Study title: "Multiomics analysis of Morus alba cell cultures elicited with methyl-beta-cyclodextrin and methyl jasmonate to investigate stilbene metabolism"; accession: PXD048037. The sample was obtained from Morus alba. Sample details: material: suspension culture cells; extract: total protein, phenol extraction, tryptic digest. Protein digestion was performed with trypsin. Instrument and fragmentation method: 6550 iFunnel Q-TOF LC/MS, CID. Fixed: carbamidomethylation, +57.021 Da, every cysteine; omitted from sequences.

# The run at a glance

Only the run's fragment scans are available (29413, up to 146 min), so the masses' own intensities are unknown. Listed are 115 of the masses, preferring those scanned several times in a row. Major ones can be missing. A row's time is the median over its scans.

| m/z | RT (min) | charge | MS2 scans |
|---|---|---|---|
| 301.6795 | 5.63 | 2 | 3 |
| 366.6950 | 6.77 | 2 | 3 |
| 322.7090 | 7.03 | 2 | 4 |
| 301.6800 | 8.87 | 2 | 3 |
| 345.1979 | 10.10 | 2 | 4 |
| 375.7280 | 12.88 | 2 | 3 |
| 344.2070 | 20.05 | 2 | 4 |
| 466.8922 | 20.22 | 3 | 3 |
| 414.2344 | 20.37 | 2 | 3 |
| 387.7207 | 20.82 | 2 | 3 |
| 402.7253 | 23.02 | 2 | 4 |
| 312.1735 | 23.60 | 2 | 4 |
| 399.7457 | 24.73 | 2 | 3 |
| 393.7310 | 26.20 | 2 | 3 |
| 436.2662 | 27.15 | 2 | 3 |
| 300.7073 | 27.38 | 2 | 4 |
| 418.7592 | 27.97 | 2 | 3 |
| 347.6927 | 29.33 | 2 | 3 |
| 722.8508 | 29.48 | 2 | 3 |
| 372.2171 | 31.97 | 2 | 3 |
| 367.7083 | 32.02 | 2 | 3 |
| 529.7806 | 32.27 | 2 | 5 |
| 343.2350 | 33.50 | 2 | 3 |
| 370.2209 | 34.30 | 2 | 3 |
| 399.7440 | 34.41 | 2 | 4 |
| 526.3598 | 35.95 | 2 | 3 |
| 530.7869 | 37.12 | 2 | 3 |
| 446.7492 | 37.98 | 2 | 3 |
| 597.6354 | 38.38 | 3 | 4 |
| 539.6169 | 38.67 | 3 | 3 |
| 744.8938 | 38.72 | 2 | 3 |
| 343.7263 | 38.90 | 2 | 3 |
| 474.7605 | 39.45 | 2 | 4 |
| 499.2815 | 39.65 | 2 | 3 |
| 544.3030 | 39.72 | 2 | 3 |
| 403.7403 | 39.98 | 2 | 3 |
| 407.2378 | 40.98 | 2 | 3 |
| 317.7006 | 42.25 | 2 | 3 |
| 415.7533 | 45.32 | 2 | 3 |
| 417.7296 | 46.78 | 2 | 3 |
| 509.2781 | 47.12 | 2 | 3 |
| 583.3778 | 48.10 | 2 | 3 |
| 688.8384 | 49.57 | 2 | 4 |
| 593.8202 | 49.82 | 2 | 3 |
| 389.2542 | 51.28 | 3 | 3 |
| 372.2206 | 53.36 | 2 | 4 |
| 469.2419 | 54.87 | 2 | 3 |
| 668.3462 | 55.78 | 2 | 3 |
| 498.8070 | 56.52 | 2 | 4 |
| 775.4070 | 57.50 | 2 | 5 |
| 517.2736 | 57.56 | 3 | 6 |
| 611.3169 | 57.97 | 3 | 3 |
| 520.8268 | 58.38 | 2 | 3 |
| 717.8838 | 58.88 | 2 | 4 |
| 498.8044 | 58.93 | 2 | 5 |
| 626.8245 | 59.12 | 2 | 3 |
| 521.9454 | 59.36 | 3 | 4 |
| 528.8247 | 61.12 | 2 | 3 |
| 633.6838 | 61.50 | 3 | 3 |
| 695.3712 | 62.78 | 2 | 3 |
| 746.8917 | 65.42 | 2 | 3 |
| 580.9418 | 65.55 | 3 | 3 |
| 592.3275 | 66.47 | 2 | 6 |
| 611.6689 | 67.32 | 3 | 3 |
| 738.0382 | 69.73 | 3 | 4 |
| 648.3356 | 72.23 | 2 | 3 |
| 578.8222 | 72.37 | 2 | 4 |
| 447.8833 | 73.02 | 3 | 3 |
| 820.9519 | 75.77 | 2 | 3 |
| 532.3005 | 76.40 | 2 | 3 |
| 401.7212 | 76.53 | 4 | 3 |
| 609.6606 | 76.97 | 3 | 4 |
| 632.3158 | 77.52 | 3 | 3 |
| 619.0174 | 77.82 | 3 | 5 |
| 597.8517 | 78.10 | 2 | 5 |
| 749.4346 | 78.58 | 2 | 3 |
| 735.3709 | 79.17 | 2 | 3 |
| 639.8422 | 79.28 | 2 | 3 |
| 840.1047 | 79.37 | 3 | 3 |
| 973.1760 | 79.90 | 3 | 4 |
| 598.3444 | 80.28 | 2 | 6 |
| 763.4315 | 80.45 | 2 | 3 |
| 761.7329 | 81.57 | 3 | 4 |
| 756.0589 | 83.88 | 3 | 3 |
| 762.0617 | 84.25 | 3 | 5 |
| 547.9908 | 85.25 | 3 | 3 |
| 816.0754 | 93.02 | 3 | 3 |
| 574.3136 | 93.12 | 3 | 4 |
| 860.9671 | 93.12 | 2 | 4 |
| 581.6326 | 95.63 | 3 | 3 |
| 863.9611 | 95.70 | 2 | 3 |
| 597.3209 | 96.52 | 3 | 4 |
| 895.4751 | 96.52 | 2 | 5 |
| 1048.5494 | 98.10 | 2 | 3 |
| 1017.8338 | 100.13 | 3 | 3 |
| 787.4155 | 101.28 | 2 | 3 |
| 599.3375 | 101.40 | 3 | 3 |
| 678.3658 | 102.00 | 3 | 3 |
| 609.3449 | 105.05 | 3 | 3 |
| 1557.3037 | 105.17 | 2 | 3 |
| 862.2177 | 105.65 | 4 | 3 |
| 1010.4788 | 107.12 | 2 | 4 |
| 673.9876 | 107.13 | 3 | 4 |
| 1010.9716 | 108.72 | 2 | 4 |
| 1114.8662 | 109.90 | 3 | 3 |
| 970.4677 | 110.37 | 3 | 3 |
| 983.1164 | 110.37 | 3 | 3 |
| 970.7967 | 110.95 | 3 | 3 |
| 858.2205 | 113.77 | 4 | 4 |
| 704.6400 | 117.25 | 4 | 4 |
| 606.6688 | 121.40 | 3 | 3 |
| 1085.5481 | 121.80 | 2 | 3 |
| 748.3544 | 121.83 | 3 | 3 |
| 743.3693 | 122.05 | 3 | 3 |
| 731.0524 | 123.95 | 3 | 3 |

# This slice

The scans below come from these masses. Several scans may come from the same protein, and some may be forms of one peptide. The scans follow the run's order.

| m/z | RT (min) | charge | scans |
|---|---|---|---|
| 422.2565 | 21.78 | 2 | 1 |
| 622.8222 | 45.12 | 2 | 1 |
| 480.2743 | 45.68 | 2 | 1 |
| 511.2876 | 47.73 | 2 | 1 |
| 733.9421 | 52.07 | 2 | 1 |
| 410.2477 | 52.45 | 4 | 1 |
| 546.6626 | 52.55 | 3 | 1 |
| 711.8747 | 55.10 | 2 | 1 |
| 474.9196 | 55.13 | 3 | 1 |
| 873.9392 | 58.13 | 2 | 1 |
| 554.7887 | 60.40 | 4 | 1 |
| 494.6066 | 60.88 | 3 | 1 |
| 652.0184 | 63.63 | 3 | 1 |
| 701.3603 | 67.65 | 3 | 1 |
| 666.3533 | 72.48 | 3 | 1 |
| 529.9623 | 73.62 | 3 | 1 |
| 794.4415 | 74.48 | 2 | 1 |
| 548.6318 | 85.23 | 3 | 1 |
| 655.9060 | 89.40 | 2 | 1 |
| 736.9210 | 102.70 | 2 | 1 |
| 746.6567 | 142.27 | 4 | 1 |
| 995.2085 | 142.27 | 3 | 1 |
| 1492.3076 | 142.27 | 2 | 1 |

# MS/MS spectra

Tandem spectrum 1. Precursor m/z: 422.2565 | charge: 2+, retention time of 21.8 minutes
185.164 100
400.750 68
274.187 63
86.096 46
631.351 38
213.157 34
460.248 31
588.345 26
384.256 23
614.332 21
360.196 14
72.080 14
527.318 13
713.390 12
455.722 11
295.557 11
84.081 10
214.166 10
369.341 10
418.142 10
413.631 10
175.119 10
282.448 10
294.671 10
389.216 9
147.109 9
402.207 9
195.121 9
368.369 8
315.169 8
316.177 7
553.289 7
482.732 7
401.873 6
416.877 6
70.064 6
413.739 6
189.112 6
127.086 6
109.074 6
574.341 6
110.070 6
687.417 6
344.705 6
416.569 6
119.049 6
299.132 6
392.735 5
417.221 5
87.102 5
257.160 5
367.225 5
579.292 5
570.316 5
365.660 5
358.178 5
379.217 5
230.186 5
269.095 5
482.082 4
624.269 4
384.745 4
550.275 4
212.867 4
What each peak is:
175.119 y1
274.187 y2
631.351 y5
316.177 y5(2+)
213.157 b2
570.316 b5
257.160 y2-NH3
713.390 y6-NH3
185.164 a2
413.739 prec-NH3(2+)
72.080 imm(V)
86.096 imm(L/I)
Leading candidate: LVDEIVR
ID confidence: 0.50

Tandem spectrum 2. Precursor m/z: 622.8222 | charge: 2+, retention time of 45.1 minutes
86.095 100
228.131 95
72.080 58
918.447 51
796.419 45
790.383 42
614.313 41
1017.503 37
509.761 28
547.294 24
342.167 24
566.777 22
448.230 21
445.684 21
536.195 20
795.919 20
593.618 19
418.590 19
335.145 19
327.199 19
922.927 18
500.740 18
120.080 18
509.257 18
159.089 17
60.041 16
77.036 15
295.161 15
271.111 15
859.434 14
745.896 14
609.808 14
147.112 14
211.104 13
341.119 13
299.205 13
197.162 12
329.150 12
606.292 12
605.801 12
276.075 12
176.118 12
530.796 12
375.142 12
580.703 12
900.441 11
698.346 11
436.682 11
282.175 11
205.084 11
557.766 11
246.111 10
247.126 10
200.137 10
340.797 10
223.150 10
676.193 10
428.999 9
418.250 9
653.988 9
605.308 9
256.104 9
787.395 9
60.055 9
What each peak is:
335.145 y2
448.230 y3
547.294 y4
790.383 y6
918.447 y7
1017.503 y8
509.257 y8(2+)
228.131 b2
327.199 b3
698.346 b6
900.441 y7-H2O
500.740 y8-NH3(2+)
557.766 y9-NH3(2+)
211.104 b2-NH3
200.137 a2
299.205 a3
614.313 prec-NH3(2+)
72.080 imm(V)
86.095 imm(L/I)
Leading candidate: LNVQNEVLCR
ID confidence: 0.99

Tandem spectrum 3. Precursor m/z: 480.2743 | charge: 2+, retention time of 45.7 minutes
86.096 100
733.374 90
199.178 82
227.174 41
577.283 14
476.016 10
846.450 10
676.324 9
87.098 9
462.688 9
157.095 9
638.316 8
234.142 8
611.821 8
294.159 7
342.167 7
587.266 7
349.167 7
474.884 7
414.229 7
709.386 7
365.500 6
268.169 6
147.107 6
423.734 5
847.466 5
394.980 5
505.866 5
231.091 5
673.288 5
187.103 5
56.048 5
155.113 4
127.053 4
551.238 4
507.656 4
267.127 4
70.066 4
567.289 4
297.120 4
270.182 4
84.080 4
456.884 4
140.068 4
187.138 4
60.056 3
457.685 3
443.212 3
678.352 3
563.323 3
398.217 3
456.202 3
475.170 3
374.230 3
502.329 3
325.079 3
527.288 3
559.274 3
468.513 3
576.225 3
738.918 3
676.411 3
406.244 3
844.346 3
What each peak is:
234.142 y2
349.167 y3
577.283 y5
733.374 y7
846.450 y8
423.734 y8(2+)
227.174 b2
559.274 y5-H2O
199.178 a2
157.095 int(GV)
270.182 int(IGV)
443.212 int(VDLD)
84.080 imm(K-NH3)
86.096 imm(L/I)
87.098 imm(L/I) isotope
Leading candidate: IIGVDLDSK
ID confidence: 0.95

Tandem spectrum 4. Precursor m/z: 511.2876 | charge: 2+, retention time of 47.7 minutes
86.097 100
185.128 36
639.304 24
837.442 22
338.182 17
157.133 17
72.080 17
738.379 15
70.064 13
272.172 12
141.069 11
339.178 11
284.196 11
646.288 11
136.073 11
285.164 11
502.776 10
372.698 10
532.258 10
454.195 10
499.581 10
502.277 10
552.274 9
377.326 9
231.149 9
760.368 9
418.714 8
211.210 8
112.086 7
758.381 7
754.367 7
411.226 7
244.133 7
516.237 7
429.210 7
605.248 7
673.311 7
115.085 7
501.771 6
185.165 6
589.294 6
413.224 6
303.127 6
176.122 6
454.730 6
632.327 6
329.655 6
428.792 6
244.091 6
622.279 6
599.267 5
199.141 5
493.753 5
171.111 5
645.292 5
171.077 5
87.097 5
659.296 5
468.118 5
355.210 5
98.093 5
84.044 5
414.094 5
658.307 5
What each peak is:
338.182 y2
552.274 y4
639.304 y5
738.379 y6
837.442 y7
185.128 b2
284.196 b3
622.279 y5-NH3
157.133 a2
502.277 prec-H2O(2+)
502.776 prec-NH3(2+)
171.111 int(AV)
72.080 imm(V)
86.097 imm(L/I)
112.086 imm(R-NH3)
136.073 imm(Y)
Leading candidate: IAVVSVDYR
ID confidence: 0.99

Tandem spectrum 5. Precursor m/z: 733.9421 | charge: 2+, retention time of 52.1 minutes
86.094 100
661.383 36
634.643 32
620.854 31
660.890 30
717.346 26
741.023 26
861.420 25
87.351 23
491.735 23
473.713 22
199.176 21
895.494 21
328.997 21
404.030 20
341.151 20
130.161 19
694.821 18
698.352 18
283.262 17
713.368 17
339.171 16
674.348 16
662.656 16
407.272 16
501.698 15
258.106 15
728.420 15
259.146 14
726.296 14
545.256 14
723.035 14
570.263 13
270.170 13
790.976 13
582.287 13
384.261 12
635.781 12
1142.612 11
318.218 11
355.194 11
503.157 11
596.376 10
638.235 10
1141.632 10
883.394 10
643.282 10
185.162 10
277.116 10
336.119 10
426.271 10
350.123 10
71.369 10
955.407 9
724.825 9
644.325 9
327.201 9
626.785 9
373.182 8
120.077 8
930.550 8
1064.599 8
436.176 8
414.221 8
What each peak is:
895.494 y8
1141.632 y10
620.854 y11(2+)
596.376 b11(2+)
660.890 b12(2+)
86.094 imm(L/I)
Leading candidate: IIVFVGSPIKHEK
ID confidence: 0.90

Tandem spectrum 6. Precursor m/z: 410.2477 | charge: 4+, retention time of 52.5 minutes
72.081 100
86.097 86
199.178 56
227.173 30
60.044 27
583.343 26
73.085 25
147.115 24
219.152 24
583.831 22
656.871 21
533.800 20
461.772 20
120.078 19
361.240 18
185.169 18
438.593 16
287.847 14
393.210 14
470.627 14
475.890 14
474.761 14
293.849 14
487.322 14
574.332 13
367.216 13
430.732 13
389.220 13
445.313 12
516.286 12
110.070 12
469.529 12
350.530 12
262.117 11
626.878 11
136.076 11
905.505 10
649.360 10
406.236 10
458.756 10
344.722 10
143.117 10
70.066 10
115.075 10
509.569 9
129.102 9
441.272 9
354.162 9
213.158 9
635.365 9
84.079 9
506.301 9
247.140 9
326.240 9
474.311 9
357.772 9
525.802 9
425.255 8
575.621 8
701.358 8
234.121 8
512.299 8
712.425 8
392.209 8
What each peak is:
147.115 y1
461.772 y7(2+)
533.800 y9(2+)
583.343 y10(2+)
389.220 y10(3+)
656.871 y11(2+)
227.173 b2
326.240 b3
129.102 y1-H2O
905.505 y7-NH3
574.332 y10-H2O(2+)
199.178 a2
213.158 int(IV)
247.140 int(VF)
60.044 imm(S)
70.066 imm(P)
72.081 imm(V)
84.079 imm(K-NH3)
86.097 imm(L/I)
110.070 imm(H)
120.078 imm(F)
Leading candidate: IIVFVGSPIKHEK(carb)K
ID confidence: 0.20
Not ruled out: IIVFVGSPIK(carb)HEKK (0.15)
The site of the modification is ambiguous.

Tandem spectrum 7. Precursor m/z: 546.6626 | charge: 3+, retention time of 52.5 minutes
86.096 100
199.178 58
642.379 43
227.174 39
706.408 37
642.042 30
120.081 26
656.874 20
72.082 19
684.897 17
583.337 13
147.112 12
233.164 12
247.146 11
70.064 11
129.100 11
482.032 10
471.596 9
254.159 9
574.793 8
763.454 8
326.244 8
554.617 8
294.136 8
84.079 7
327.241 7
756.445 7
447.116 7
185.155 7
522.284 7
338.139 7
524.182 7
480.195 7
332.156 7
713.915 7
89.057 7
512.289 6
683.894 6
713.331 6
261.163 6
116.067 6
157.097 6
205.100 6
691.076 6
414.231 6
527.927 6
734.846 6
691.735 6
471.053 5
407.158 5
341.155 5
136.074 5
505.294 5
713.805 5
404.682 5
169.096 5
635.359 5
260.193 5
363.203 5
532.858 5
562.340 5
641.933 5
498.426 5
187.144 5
What each peak is:
147.112 y1
505.294 y8(2+)
583.337 y10(2+)
656.874 y11(2+)
706.408 y12(2+)
227.174 b2
326.244 b3
199.178 a2
157.097 int(VG)
247.146 int(VF)
70.064 imm(P)
72.082 imm(V)
86.096 imm(L/I)
120.081 imm(F)
Leading candidate: IIVFVGSPIKHEK(carb)K
ID confidence: 0.20
Not ruled out: IIVFVGSPIK(carb)HEKK (0.10); IIVFVGSPIKHEKK(carb) (0.05)
The site of the modification is ambiguous.

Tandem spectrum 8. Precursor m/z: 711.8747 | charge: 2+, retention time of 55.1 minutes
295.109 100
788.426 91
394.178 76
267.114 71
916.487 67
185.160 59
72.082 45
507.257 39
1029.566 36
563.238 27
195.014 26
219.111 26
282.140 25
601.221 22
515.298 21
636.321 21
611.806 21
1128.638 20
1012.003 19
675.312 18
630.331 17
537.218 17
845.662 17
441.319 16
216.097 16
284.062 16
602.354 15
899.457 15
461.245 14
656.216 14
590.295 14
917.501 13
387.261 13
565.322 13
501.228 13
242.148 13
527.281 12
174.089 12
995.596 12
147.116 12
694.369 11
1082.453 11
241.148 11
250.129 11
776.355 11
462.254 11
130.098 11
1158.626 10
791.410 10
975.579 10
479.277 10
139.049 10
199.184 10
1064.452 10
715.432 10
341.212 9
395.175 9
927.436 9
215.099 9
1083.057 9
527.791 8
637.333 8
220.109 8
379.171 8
What each peak is:
602.354 y6
788.426 y8
916.487 y9
1029.566 y10
515.298 y10(2+)
1128.638 y11
630.331 y12(2+)
295.109 b2
394.178 b3
507.257 b4
899.457 y9-NH3
675.312 b6-NH3
267.114 a2
216.097 int(SGA)
242.148 int(IQ)
72.082 imm(V)
Leading candidate: YMVIQGESGAVIR
ID confidence: 0.99

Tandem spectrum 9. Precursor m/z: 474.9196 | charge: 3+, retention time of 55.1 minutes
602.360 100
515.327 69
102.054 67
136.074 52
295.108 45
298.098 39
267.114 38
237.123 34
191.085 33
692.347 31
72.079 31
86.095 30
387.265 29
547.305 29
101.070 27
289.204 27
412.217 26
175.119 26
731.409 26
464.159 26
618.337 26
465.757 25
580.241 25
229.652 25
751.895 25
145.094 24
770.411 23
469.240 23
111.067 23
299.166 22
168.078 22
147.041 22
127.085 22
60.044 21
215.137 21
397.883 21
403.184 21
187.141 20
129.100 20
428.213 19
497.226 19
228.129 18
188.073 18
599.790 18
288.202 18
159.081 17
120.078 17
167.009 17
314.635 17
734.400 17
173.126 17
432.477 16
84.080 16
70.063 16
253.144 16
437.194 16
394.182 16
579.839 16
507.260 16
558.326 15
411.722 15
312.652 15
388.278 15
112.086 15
The same neutral mass as scan 8, in a different charge state and at about the same time. Shared peaks include that scan's b2, b3, b4 and y6.
What each peak is:
175.119 y1
288.202 y2
387.265 y3
515.327 y5
602.360 y6
731.409 y7
295.108 b2
394.182 b3
507.260 b4
692.347 b6
770.411 y8-H2O
267.114 a2
469.240 prec-NH3(3+)
428.213 int(IQGE)
60.044 imm(S)
72.079 imm(V)
86.095 imm(L/I)
101.070 imm(Q)
102.054 imm(E)
112.086 imm(R-NH3)
136.074 imm(Y)
Leading candidate: YMVIQGESGAVIR
ID confidence: 0.99

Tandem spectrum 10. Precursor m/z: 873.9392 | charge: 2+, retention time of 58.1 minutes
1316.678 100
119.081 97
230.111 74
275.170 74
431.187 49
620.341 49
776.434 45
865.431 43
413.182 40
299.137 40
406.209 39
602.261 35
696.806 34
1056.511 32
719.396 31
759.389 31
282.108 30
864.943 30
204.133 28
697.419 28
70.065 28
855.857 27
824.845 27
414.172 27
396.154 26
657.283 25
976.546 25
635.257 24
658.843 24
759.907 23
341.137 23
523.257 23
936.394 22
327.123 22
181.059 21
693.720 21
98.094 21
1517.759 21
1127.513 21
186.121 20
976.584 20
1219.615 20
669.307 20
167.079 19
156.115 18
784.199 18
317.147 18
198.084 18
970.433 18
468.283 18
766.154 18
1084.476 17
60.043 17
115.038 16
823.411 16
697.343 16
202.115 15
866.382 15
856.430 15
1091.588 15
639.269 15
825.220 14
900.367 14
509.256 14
What each peak is:
204.133 y2
275.170 y3
406.209 y4
620.341 y6
776.434 y8
976.546 y10
1219.615 y12
1316.678 y13
658.843 y13(2+)
1517.759 y15
759.389 y15(2+)
823.411 y16(2+)
230.111 b2
317.147 b3
431.187 b4
657.283 b6
1127.513 b11
299.137 b3-H2O
413.182 b4-H2O
639.269 b6-H2O
202.115 a2
865.431 prec-NH3(2+)
60.043 imm(S)
70.065 imm(P)
Leading candidate: TQSNPENTVGVLTMAGK
ID confidence: 0.99

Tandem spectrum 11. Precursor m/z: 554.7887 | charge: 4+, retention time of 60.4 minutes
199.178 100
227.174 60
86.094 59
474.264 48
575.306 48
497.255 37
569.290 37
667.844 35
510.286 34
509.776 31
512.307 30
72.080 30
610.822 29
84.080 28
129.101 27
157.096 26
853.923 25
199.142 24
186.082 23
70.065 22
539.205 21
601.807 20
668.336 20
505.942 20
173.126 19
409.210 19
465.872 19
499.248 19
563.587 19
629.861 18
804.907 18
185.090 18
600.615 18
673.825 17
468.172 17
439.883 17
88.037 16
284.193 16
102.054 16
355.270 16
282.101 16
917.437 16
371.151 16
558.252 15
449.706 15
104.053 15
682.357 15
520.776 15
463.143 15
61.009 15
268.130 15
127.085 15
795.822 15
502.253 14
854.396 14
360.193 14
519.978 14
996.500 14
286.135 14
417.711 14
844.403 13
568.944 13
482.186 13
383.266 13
What each peak is:
360.193 y3
497.255 y4
474.264 y8(2+)
509.776 y9(2+)
575.306 y10(2+)
610.822 y11(2+)
667.844 y12(2+)
568.944 y16(3+)
917.437 y17(2+)
227.174 b2
284.193 b3
383.266 b4
512.307 b5
996.500 b10
409.210 y7-NH3(2+)
601.807 y11-H2O(2+)
844.403 y16-NH3(2+)
199.178 a2
355.270 a4
129.101 int(GV-CO)
157.096 int(GV)
185.090 int(PS)
70.065 imm(P)
72.080 imm(V)
86.094 imm(L/I)
102.054 imm(E)
104.053 imm(M)
Leading candidate: IIGVEPSDANAMALSLHHGQR
ID confidence: 0.99

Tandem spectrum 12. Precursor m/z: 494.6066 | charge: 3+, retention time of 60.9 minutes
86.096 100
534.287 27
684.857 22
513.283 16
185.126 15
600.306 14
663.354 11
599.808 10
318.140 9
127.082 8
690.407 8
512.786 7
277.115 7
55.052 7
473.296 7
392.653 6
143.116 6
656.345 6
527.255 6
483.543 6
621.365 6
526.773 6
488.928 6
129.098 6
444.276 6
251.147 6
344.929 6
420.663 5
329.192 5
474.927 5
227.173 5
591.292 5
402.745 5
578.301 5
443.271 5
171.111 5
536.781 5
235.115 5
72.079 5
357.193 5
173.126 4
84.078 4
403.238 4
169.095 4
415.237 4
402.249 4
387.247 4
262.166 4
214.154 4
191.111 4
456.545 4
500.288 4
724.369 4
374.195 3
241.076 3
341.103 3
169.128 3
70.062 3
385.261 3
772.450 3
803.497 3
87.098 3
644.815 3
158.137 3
What each peak is:
329.192 y3
500.288 y4
534.287 y9(2+)
599.808 y10(2+)
656.345 y11(2+)
684.857 y12(2+)
171.111 b2
415.237 b4
591.292 y10-NH3(2+)
143.116 a2
488.928 prec-NH3(3+)
251.147 int(IH)
318.140 int(PGY)
70.062 imm(P)
86.096 imm(L/I)
87.098 imm(L/I) isotope
600.306 y10(2+) isotope
Leading candidate: IGIMPGYIHK(carb)PGR
ID confidence: 0.90

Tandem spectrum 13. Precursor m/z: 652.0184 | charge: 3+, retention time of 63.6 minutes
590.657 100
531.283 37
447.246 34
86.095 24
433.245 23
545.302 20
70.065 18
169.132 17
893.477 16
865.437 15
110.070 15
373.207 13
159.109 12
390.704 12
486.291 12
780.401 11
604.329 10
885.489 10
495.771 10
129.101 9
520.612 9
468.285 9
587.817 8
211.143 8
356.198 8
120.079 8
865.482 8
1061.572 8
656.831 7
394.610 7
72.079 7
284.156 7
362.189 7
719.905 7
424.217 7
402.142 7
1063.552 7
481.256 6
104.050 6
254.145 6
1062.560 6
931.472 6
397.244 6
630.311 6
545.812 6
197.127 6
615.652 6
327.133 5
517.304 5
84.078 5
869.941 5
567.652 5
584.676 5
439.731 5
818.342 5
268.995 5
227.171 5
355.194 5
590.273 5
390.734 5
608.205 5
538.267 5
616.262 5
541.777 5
What each peak is:
517.304 y5
604.329 y6
865.437 y8
1061.572 y10
531.283 y10(2+)
587.817 y11(2+)
362.189 b7(2+)
780.401 b8
390.704 b8(2+)
893.477 b9
447.246 b9(2+)
495.771 b10(2+)
545.302 b11(2+)
129.101 y1-H2O
424.217 y8-H2O(2+)
865.482 a9
70.065 imm(P)
72.079 imm(V)
86.095 imm(L/I)
110.070 imm(H)
120.079 imm(F)
Leading candidate: KGGTEHLGLPVFNSVAEAK
ID confidence: 0.90

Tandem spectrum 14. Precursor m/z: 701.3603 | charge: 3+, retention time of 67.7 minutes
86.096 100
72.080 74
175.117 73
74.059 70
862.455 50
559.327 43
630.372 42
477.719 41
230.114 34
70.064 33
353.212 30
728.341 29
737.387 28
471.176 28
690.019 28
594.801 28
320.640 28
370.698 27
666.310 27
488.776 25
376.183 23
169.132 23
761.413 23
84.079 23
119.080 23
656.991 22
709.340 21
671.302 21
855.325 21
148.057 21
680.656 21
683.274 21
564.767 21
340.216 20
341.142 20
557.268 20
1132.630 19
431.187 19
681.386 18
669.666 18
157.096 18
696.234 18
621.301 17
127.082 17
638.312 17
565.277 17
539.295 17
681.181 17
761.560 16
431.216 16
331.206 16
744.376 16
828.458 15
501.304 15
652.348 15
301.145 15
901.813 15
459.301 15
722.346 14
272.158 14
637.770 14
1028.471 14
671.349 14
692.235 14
What each peak is:
175.117 y1
331.206 y3
559.327 y5
630.372 y6
761.413 y7
862.455 y8
230.114 b2
431.187 b4
1028.471 b10
744.376 y7-NH3
74.059 a1
341.142 int(NPE)
70.064 imm(P)
72.080 imm(V)
86.096 imm(L/I)
Leading candidate: TQSNPENTVGVLTMAGK(carb)GVR
ID confidence: 0.40

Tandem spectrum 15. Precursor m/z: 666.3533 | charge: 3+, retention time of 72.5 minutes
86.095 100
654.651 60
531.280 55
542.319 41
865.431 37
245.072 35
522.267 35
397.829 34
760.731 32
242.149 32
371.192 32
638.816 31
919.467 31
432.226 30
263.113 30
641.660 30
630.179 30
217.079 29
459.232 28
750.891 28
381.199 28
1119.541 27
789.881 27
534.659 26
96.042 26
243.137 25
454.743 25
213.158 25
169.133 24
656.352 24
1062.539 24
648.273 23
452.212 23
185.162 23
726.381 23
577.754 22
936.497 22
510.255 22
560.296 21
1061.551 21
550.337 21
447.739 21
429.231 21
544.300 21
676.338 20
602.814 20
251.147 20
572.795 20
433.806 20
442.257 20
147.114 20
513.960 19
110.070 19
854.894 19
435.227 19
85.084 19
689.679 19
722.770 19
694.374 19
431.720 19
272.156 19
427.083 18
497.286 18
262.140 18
What each peak is: no ion series assigned
Leading candidate: not identified

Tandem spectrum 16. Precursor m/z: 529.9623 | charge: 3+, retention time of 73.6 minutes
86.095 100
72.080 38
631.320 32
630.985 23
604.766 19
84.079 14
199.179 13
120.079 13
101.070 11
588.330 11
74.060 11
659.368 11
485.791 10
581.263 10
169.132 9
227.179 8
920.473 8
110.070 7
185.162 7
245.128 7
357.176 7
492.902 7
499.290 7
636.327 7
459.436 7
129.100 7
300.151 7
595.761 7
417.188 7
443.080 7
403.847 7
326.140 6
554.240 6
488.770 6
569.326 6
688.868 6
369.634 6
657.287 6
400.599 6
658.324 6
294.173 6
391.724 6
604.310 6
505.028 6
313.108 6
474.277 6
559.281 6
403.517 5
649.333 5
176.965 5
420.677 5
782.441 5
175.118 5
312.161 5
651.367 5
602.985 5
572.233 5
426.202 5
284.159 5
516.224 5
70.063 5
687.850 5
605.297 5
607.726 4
What each peak is:
74.060 y1(2+)
588.330 y6
659.368 y7
920.473 y10
569.326 b5
782.441 b8
129.100 y1-H2O
651.367 b6-NH3
185.162 a2
357.176 int(LDQ)
72.080 imm(V)
84.079 imm(K-NH3)
86.095 imm(L/I)
101.070 imm(Q)
120.079 imm(F)
Leading candidate: VILDQVGGFADGVAVK
ID confidence: 0.90

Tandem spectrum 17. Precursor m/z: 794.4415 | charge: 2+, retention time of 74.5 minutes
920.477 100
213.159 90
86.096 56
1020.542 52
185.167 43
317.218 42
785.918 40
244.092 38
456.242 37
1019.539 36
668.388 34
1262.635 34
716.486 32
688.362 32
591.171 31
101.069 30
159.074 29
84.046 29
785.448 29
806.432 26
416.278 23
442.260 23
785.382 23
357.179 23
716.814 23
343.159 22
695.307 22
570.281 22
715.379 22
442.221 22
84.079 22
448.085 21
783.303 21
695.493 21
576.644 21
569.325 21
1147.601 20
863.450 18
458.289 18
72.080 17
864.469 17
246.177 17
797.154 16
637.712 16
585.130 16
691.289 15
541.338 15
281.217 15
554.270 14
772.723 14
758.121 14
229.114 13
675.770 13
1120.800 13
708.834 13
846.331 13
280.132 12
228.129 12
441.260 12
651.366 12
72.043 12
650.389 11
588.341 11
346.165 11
Same neutral mass as scan 16, at another charge. Recurring here: that scan's b5, y6 and y10.
What each peak is:
246.177 y2
317.218 y3
416.278 y4
588.341 y6
806.432 y8
863.450 y9
920.477 y10
1019.539 y11
1147.601 y12
1262.635 y13
688.362 y14(2+)
213.159 b2
441.260 b4
569.325 b5
668.388 b6
650.389 b6-H2O
651.366 b6-NH3
185.167 a2
785.448 prec-H2O(2+)
785.918 prec-NH3(2+)
229.114 int(LD)
244.092 int(DQ)
343.159 int(DQV)
456.242 int(LDQV)
72.080 imm(V)
84.079 imm(K-NH3)
86.096 imm(L/I)
101.069 imm(Q)
Leading candidate: VILDQVGGFADGVAVK
ID confidence: 0.99

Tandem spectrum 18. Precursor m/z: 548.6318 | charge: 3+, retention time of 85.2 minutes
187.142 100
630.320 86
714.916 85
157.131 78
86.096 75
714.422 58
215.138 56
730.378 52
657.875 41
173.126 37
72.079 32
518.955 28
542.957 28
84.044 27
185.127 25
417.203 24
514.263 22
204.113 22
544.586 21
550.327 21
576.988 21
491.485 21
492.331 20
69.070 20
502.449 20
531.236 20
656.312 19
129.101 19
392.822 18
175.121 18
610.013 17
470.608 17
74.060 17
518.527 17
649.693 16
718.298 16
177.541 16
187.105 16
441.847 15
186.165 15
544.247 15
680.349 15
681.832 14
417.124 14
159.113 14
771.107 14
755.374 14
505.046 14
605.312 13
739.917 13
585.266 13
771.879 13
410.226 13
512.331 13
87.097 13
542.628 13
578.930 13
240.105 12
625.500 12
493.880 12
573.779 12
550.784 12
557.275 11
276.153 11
What each peak is:
175.121 y1
585.266 y5
656.312 y6
755.374 y7
573.779 y10(2+)
630.320 y11(2+)
730.378 y13(2+)
185.127 b2
157.131 a2
542.628 prec-H2O(3+)
542.957 prec-NH3(3+)
72.079 imm(V)
74.060 imm(T)
84.044 imm(E-H2O)
86.096 imm(L/I)
Leading candidate: ALTVLDYLVAHGSER
ID confidence: 0.99

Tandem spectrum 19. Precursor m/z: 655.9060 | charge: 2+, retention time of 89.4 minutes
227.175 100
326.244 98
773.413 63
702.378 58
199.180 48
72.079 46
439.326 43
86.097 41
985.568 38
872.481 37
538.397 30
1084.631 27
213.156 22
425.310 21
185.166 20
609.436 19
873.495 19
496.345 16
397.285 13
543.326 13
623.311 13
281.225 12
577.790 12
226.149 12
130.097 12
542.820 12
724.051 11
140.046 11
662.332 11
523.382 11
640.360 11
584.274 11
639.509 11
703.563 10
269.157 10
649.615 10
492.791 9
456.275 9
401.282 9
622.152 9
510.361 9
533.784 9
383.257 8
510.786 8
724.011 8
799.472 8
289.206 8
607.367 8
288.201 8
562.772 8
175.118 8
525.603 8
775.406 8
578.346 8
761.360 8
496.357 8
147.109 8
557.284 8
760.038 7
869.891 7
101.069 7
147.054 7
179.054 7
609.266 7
What each peak is:
175.118 y1
288.201 y2
401.282 y3
702.378 y6
773.413 y7
872.481 y8
985.568 y9
1084.631 y10
542.820 y10(2+)
227.175 b2
326.244 b3
439.326 b4
538.397 b5
609.436 b6
199.180 a2
425.310 int(LVLV)
72.079 imm(V)
86.097 imm(L/I)
543.326 y10(2+) isotope
Leading candidate: ILVLVAGEDILR
ID confidence: 0.99

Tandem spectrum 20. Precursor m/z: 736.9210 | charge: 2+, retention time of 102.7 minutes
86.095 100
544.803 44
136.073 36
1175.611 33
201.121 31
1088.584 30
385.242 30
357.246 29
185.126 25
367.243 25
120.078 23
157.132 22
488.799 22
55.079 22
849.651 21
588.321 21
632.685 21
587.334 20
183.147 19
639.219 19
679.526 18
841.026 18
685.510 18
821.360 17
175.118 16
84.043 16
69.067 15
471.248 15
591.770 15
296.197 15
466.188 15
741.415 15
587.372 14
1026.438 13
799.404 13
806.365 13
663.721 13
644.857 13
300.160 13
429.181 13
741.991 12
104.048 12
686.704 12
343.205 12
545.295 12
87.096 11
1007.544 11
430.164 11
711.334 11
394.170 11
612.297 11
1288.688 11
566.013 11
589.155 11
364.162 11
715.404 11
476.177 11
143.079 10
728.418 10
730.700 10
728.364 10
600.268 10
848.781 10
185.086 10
What each peak is:
175.118 y1
587.372 y4
1088.584 y8
544.803 y8(2+)
1175.611 y9
588.321 y9(2+)
1288.688 y10
644.857 y10(2+)
185.126 b2
385.242 b4
157.132 a2
357.246 a4
84.043 imm(E-H2O)
86.095 imm(L/I)
120.078 imm(F)
Leading candidate: AILSPEQFWILR
ID confidence: 0.90

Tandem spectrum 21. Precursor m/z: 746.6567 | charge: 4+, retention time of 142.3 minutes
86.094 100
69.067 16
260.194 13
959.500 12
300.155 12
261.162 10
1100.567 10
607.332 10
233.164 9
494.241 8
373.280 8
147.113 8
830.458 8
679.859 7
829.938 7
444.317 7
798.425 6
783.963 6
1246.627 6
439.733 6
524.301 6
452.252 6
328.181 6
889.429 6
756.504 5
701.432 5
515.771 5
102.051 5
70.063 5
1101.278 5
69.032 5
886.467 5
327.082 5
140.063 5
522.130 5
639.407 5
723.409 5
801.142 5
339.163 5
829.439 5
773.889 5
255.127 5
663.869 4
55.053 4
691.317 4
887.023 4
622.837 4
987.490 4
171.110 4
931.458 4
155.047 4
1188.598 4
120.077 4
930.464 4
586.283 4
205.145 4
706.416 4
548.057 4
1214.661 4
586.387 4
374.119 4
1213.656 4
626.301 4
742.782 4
What each peak is:
147.113 y1
260.194 y2
373.280 y3
444.317 y4
586.387 y6
701.432 y7
830.458 y8
959.500 y9
515.771 y10(2+)
1188.598 y12
679.859 y14(2+)
829.439 y17(2+)
261.162 b2
930.464 b8
987.490 b9
1100.567 b10
1213.656 b11
233.164 a2
300.155 int(EGI)
374.119 int(EED)
70.063 imm(P)
86.094 imm(L/I)
829.938 y17(2+) isotope
1214.661 b11 isotope
Leading candidate: FLVDPQTEGIILIGEIGGTAEEDAAALIK
ID confidence: 0.99

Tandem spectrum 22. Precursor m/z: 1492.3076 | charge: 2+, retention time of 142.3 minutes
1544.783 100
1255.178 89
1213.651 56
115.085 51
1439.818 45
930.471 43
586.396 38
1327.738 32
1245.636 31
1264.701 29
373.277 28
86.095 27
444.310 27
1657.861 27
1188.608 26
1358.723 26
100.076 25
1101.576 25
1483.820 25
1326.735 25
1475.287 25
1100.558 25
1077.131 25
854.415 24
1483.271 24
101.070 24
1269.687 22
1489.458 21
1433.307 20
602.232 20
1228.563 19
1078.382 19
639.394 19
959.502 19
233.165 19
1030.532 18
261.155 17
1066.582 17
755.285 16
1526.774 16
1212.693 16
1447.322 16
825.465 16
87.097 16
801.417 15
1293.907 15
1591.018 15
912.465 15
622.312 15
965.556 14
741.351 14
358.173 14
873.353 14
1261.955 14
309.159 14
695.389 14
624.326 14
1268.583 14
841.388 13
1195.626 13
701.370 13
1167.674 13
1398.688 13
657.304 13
The same neutral mass as scan 21, at another charge and at about the same time. The peaks in common include scan 21's b8, b10, b11, y3, y4, y6, y9 and y12.
What each peak is:
373.277 y3
444.310 y4
586.396 y6
959.502 y9
1030.532 y10
1188.608 y12
1245.636 y13
1358.723 y14
1544.783 y16
1657.861 y17
1255.178 y25(2+)
261.155 b2
801.417 b7
930.471 b8
1100.558 b10
1213.651 b11
1326.735 b12
1439.818 b13
1526.774 y16-H2O
1195.626 b11-H2O
233.165 a2
1483.271 prec-H2O(2+)
86.095 imm(L/I)
101.070 imm(Q)
1327.738 b12 isotope
Leading candidate: FLVDPQTEGIILIGEIGGTAEEDAAALIK
ID confidence: 0.99

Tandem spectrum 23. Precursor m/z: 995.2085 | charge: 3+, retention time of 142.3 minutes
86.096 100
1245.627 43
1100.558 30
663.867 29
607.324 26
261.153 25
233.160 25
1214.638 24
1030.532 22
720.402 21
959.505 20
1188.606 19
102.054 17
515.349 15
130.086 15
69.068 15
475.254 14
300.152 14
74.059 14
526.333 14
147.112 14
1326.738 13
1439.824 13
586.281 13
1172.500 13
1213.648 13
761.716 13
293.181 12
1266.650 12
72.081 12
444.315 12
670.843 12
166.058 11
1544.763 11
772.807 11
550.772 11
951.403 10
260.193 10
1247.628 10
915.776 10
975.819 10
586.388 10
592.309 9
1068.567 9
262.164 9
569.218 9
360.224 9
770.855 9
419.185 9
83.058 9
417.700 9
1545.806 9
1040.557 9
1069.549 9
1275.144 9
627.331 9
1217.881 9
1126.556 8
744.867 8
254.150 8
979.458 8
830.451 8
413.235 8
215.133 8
The same neutral mass as scan 22, at another charge and at about the same time. Recurring here: that scan's b13, y4, y6, y9, y10, y12, y13 and y16.
What each peak is:
147.112 y1
74.059 y1(2+)
260.193 y2
444.315 y4
515.349 y5
586.388 y6
830.451 y8
959.505 y9
1030.532 y10
1188.606 y12
1245.627 y13
1544.763 y16
261.153 b2
360.224 b3
475.254 b4
1100.558 b10
1213.648 b11
1326.738 b12
1439.824 b13
130.086 y1-NH3
586.281 y12-NH3(2+)
670.843 y14-H2O(2+)
233.160 a2
300.152 int(EGI)
413.235 int(EGII)
72.081 imm(V)
86.096 imm(L/I)
102.054 imm(E)
Leading candidate: FLVDPQTEGIILIGEIGGTAEEDAAALIK
ID confidence: 0.99

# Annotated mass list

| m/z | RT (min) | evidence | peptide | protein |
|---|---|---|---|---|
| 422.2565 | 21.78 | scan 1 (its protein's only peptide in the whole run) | LVDEIVR (uncertain) | Putative clathrin assembly protein (W9S1T7), if the peptide is right (rests on one peptide) |
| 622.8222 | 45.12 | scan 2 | LNVQNEVLCR | Threonine dehydratase (W9RGL2) |
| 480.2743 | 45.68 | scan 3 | IIGVDLDSK | S-(hydroxymethyl)glutathione dehydrogenase (W9QX22) |
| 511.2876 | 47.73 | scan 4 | IAVVSVDYR | Putative carboxylesterase 2 (W9QXL6) |
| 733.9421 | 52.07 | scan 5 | IIVFVGSPIKHEK | 26S proteasome non-ATPase regulatory subunit 4 homolog (W9T0R3) |
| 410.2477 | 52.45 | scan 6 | IIVFVGSPIKHEK(carb)K (only a guess) | 26S proteasome non-ATPase regulatory subunit 4 homolog (W9T0R3), if the peptide is right |
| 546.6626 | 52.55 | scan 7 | IIVFVGSPIKHEK(carb)K (only a guess) | 26S proteasome non-ATPase regulatory subunit 4 homolog (W9T0R3), if the peptide is right |
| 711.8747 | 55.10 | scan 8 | YMVIQGESGAVIR | Profilin (W9SH04) |
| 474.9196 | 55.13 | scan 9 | YMVIQGESGAVIR | Profilin (W9SH04) |
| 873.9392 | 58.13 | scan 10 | TQSNPENTVGVLTMAGK | 26S proteasome non-ATPase regulatory subunit 4 homolog (W9T0R3) |
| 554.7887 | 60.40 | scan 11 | IIGVEPSDANAMALSLHHGQR | Threonine dehydratase (W9RGL2) |
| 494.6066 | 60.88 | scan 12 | IGIMPGYIHK(carb)PGR | Succinyl-CoA ligase [ADP-forming] subunit alpha-1 (W9QCM0) |
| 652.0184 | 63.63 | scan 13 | KGGTEHLGLPVFNSVAEAK | Succinyl-CoA ligase [ADP-forming] subunit alpha-1 (W9QCM0) |
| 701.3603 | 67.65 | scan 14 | TQSNPENTVGVLTMAGK(carb)GVR (only a guess) | 26S proteasome non-ATPase regulatory subunit 4 homolog (W9T0R3), if the peptide is right |
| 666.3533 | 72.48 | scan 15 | not assigned | - |
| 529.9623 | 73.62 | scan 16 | VILDQVGGFADGVAVK | Threonine dehydratase (W9RGL2) |
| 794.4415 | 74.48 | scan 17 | VILDQVGGFADGVAVK | Threonine dehydratase (W9RGL2) |
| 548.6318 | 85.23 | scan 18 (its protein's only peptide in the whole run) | ALTVLDYLVAHGSER | ENTH domain-containing protein (W9R4X1) (rests on one peptide) |
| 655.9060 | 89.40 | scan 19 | ILVLVAGEDILR | Putative carboxylesterase 2 (W9QXL6) |
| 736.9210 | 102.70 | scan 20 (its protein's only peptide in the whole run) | AILSPEQFWILR | Peptide-methionine (R)-S-oxide reductase (W9SGP3) (rests on one peptide) |
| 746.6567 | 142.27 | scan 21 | FLVDPQTEGIILIGEIGGTAEEDAAALIK | Succinyl-CoA ligase [ADP-forming] subunit alpha-1 (W9QCM0) |
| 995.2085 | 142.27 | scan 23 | FLVDPQTEGIILIGEIGGTAEEDAAALIK | Succinyl-CoA ligase [ADP-forming] subunit alpha-1 (W9QCM0) |
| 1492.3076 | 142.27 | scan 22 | FLVDPQTEGIILIGEIGGTAEEDAAALIK | Succinyl-CoA ligase [ADP-forming] subunit alpha-1 (W9QCM0) |

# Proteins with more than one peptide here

- Scans 2, 11, 16 and 17: 3 peptides of Threonine dehydratase (L484_022629, W9RGL2, Morus notabilis). These scans cover residues 307-343 and 524-533 of its 610 residues.
- Scans 4 and 19: 2 peptides of Putative carboxylesterase 2 (L484_003376, W9QXL6, Morus notabilis). These scans cover residues 109-117 and 257-268 of its 323 residues.
- Scans 5 and 10: 2 peptides of 26S proteasome non-ATPase regulatory subunit 4 homolog (L484_026664, W9T0R3, Morus notabilis). These scans cover residues 41-57 and 110-122 of its 405 residues. Scans 6, 7 and 14 may belong here too.
- Scans 12, 13, 21, 22 and 23: 3 peptides of Succinyl-CoA ligase [ADP-forming] subunit alpha-1 (L484_007391, W9QCM0, Morus notabilis). These scans cover residues 82-100, 175-187 and 235-263 of its 273 residues.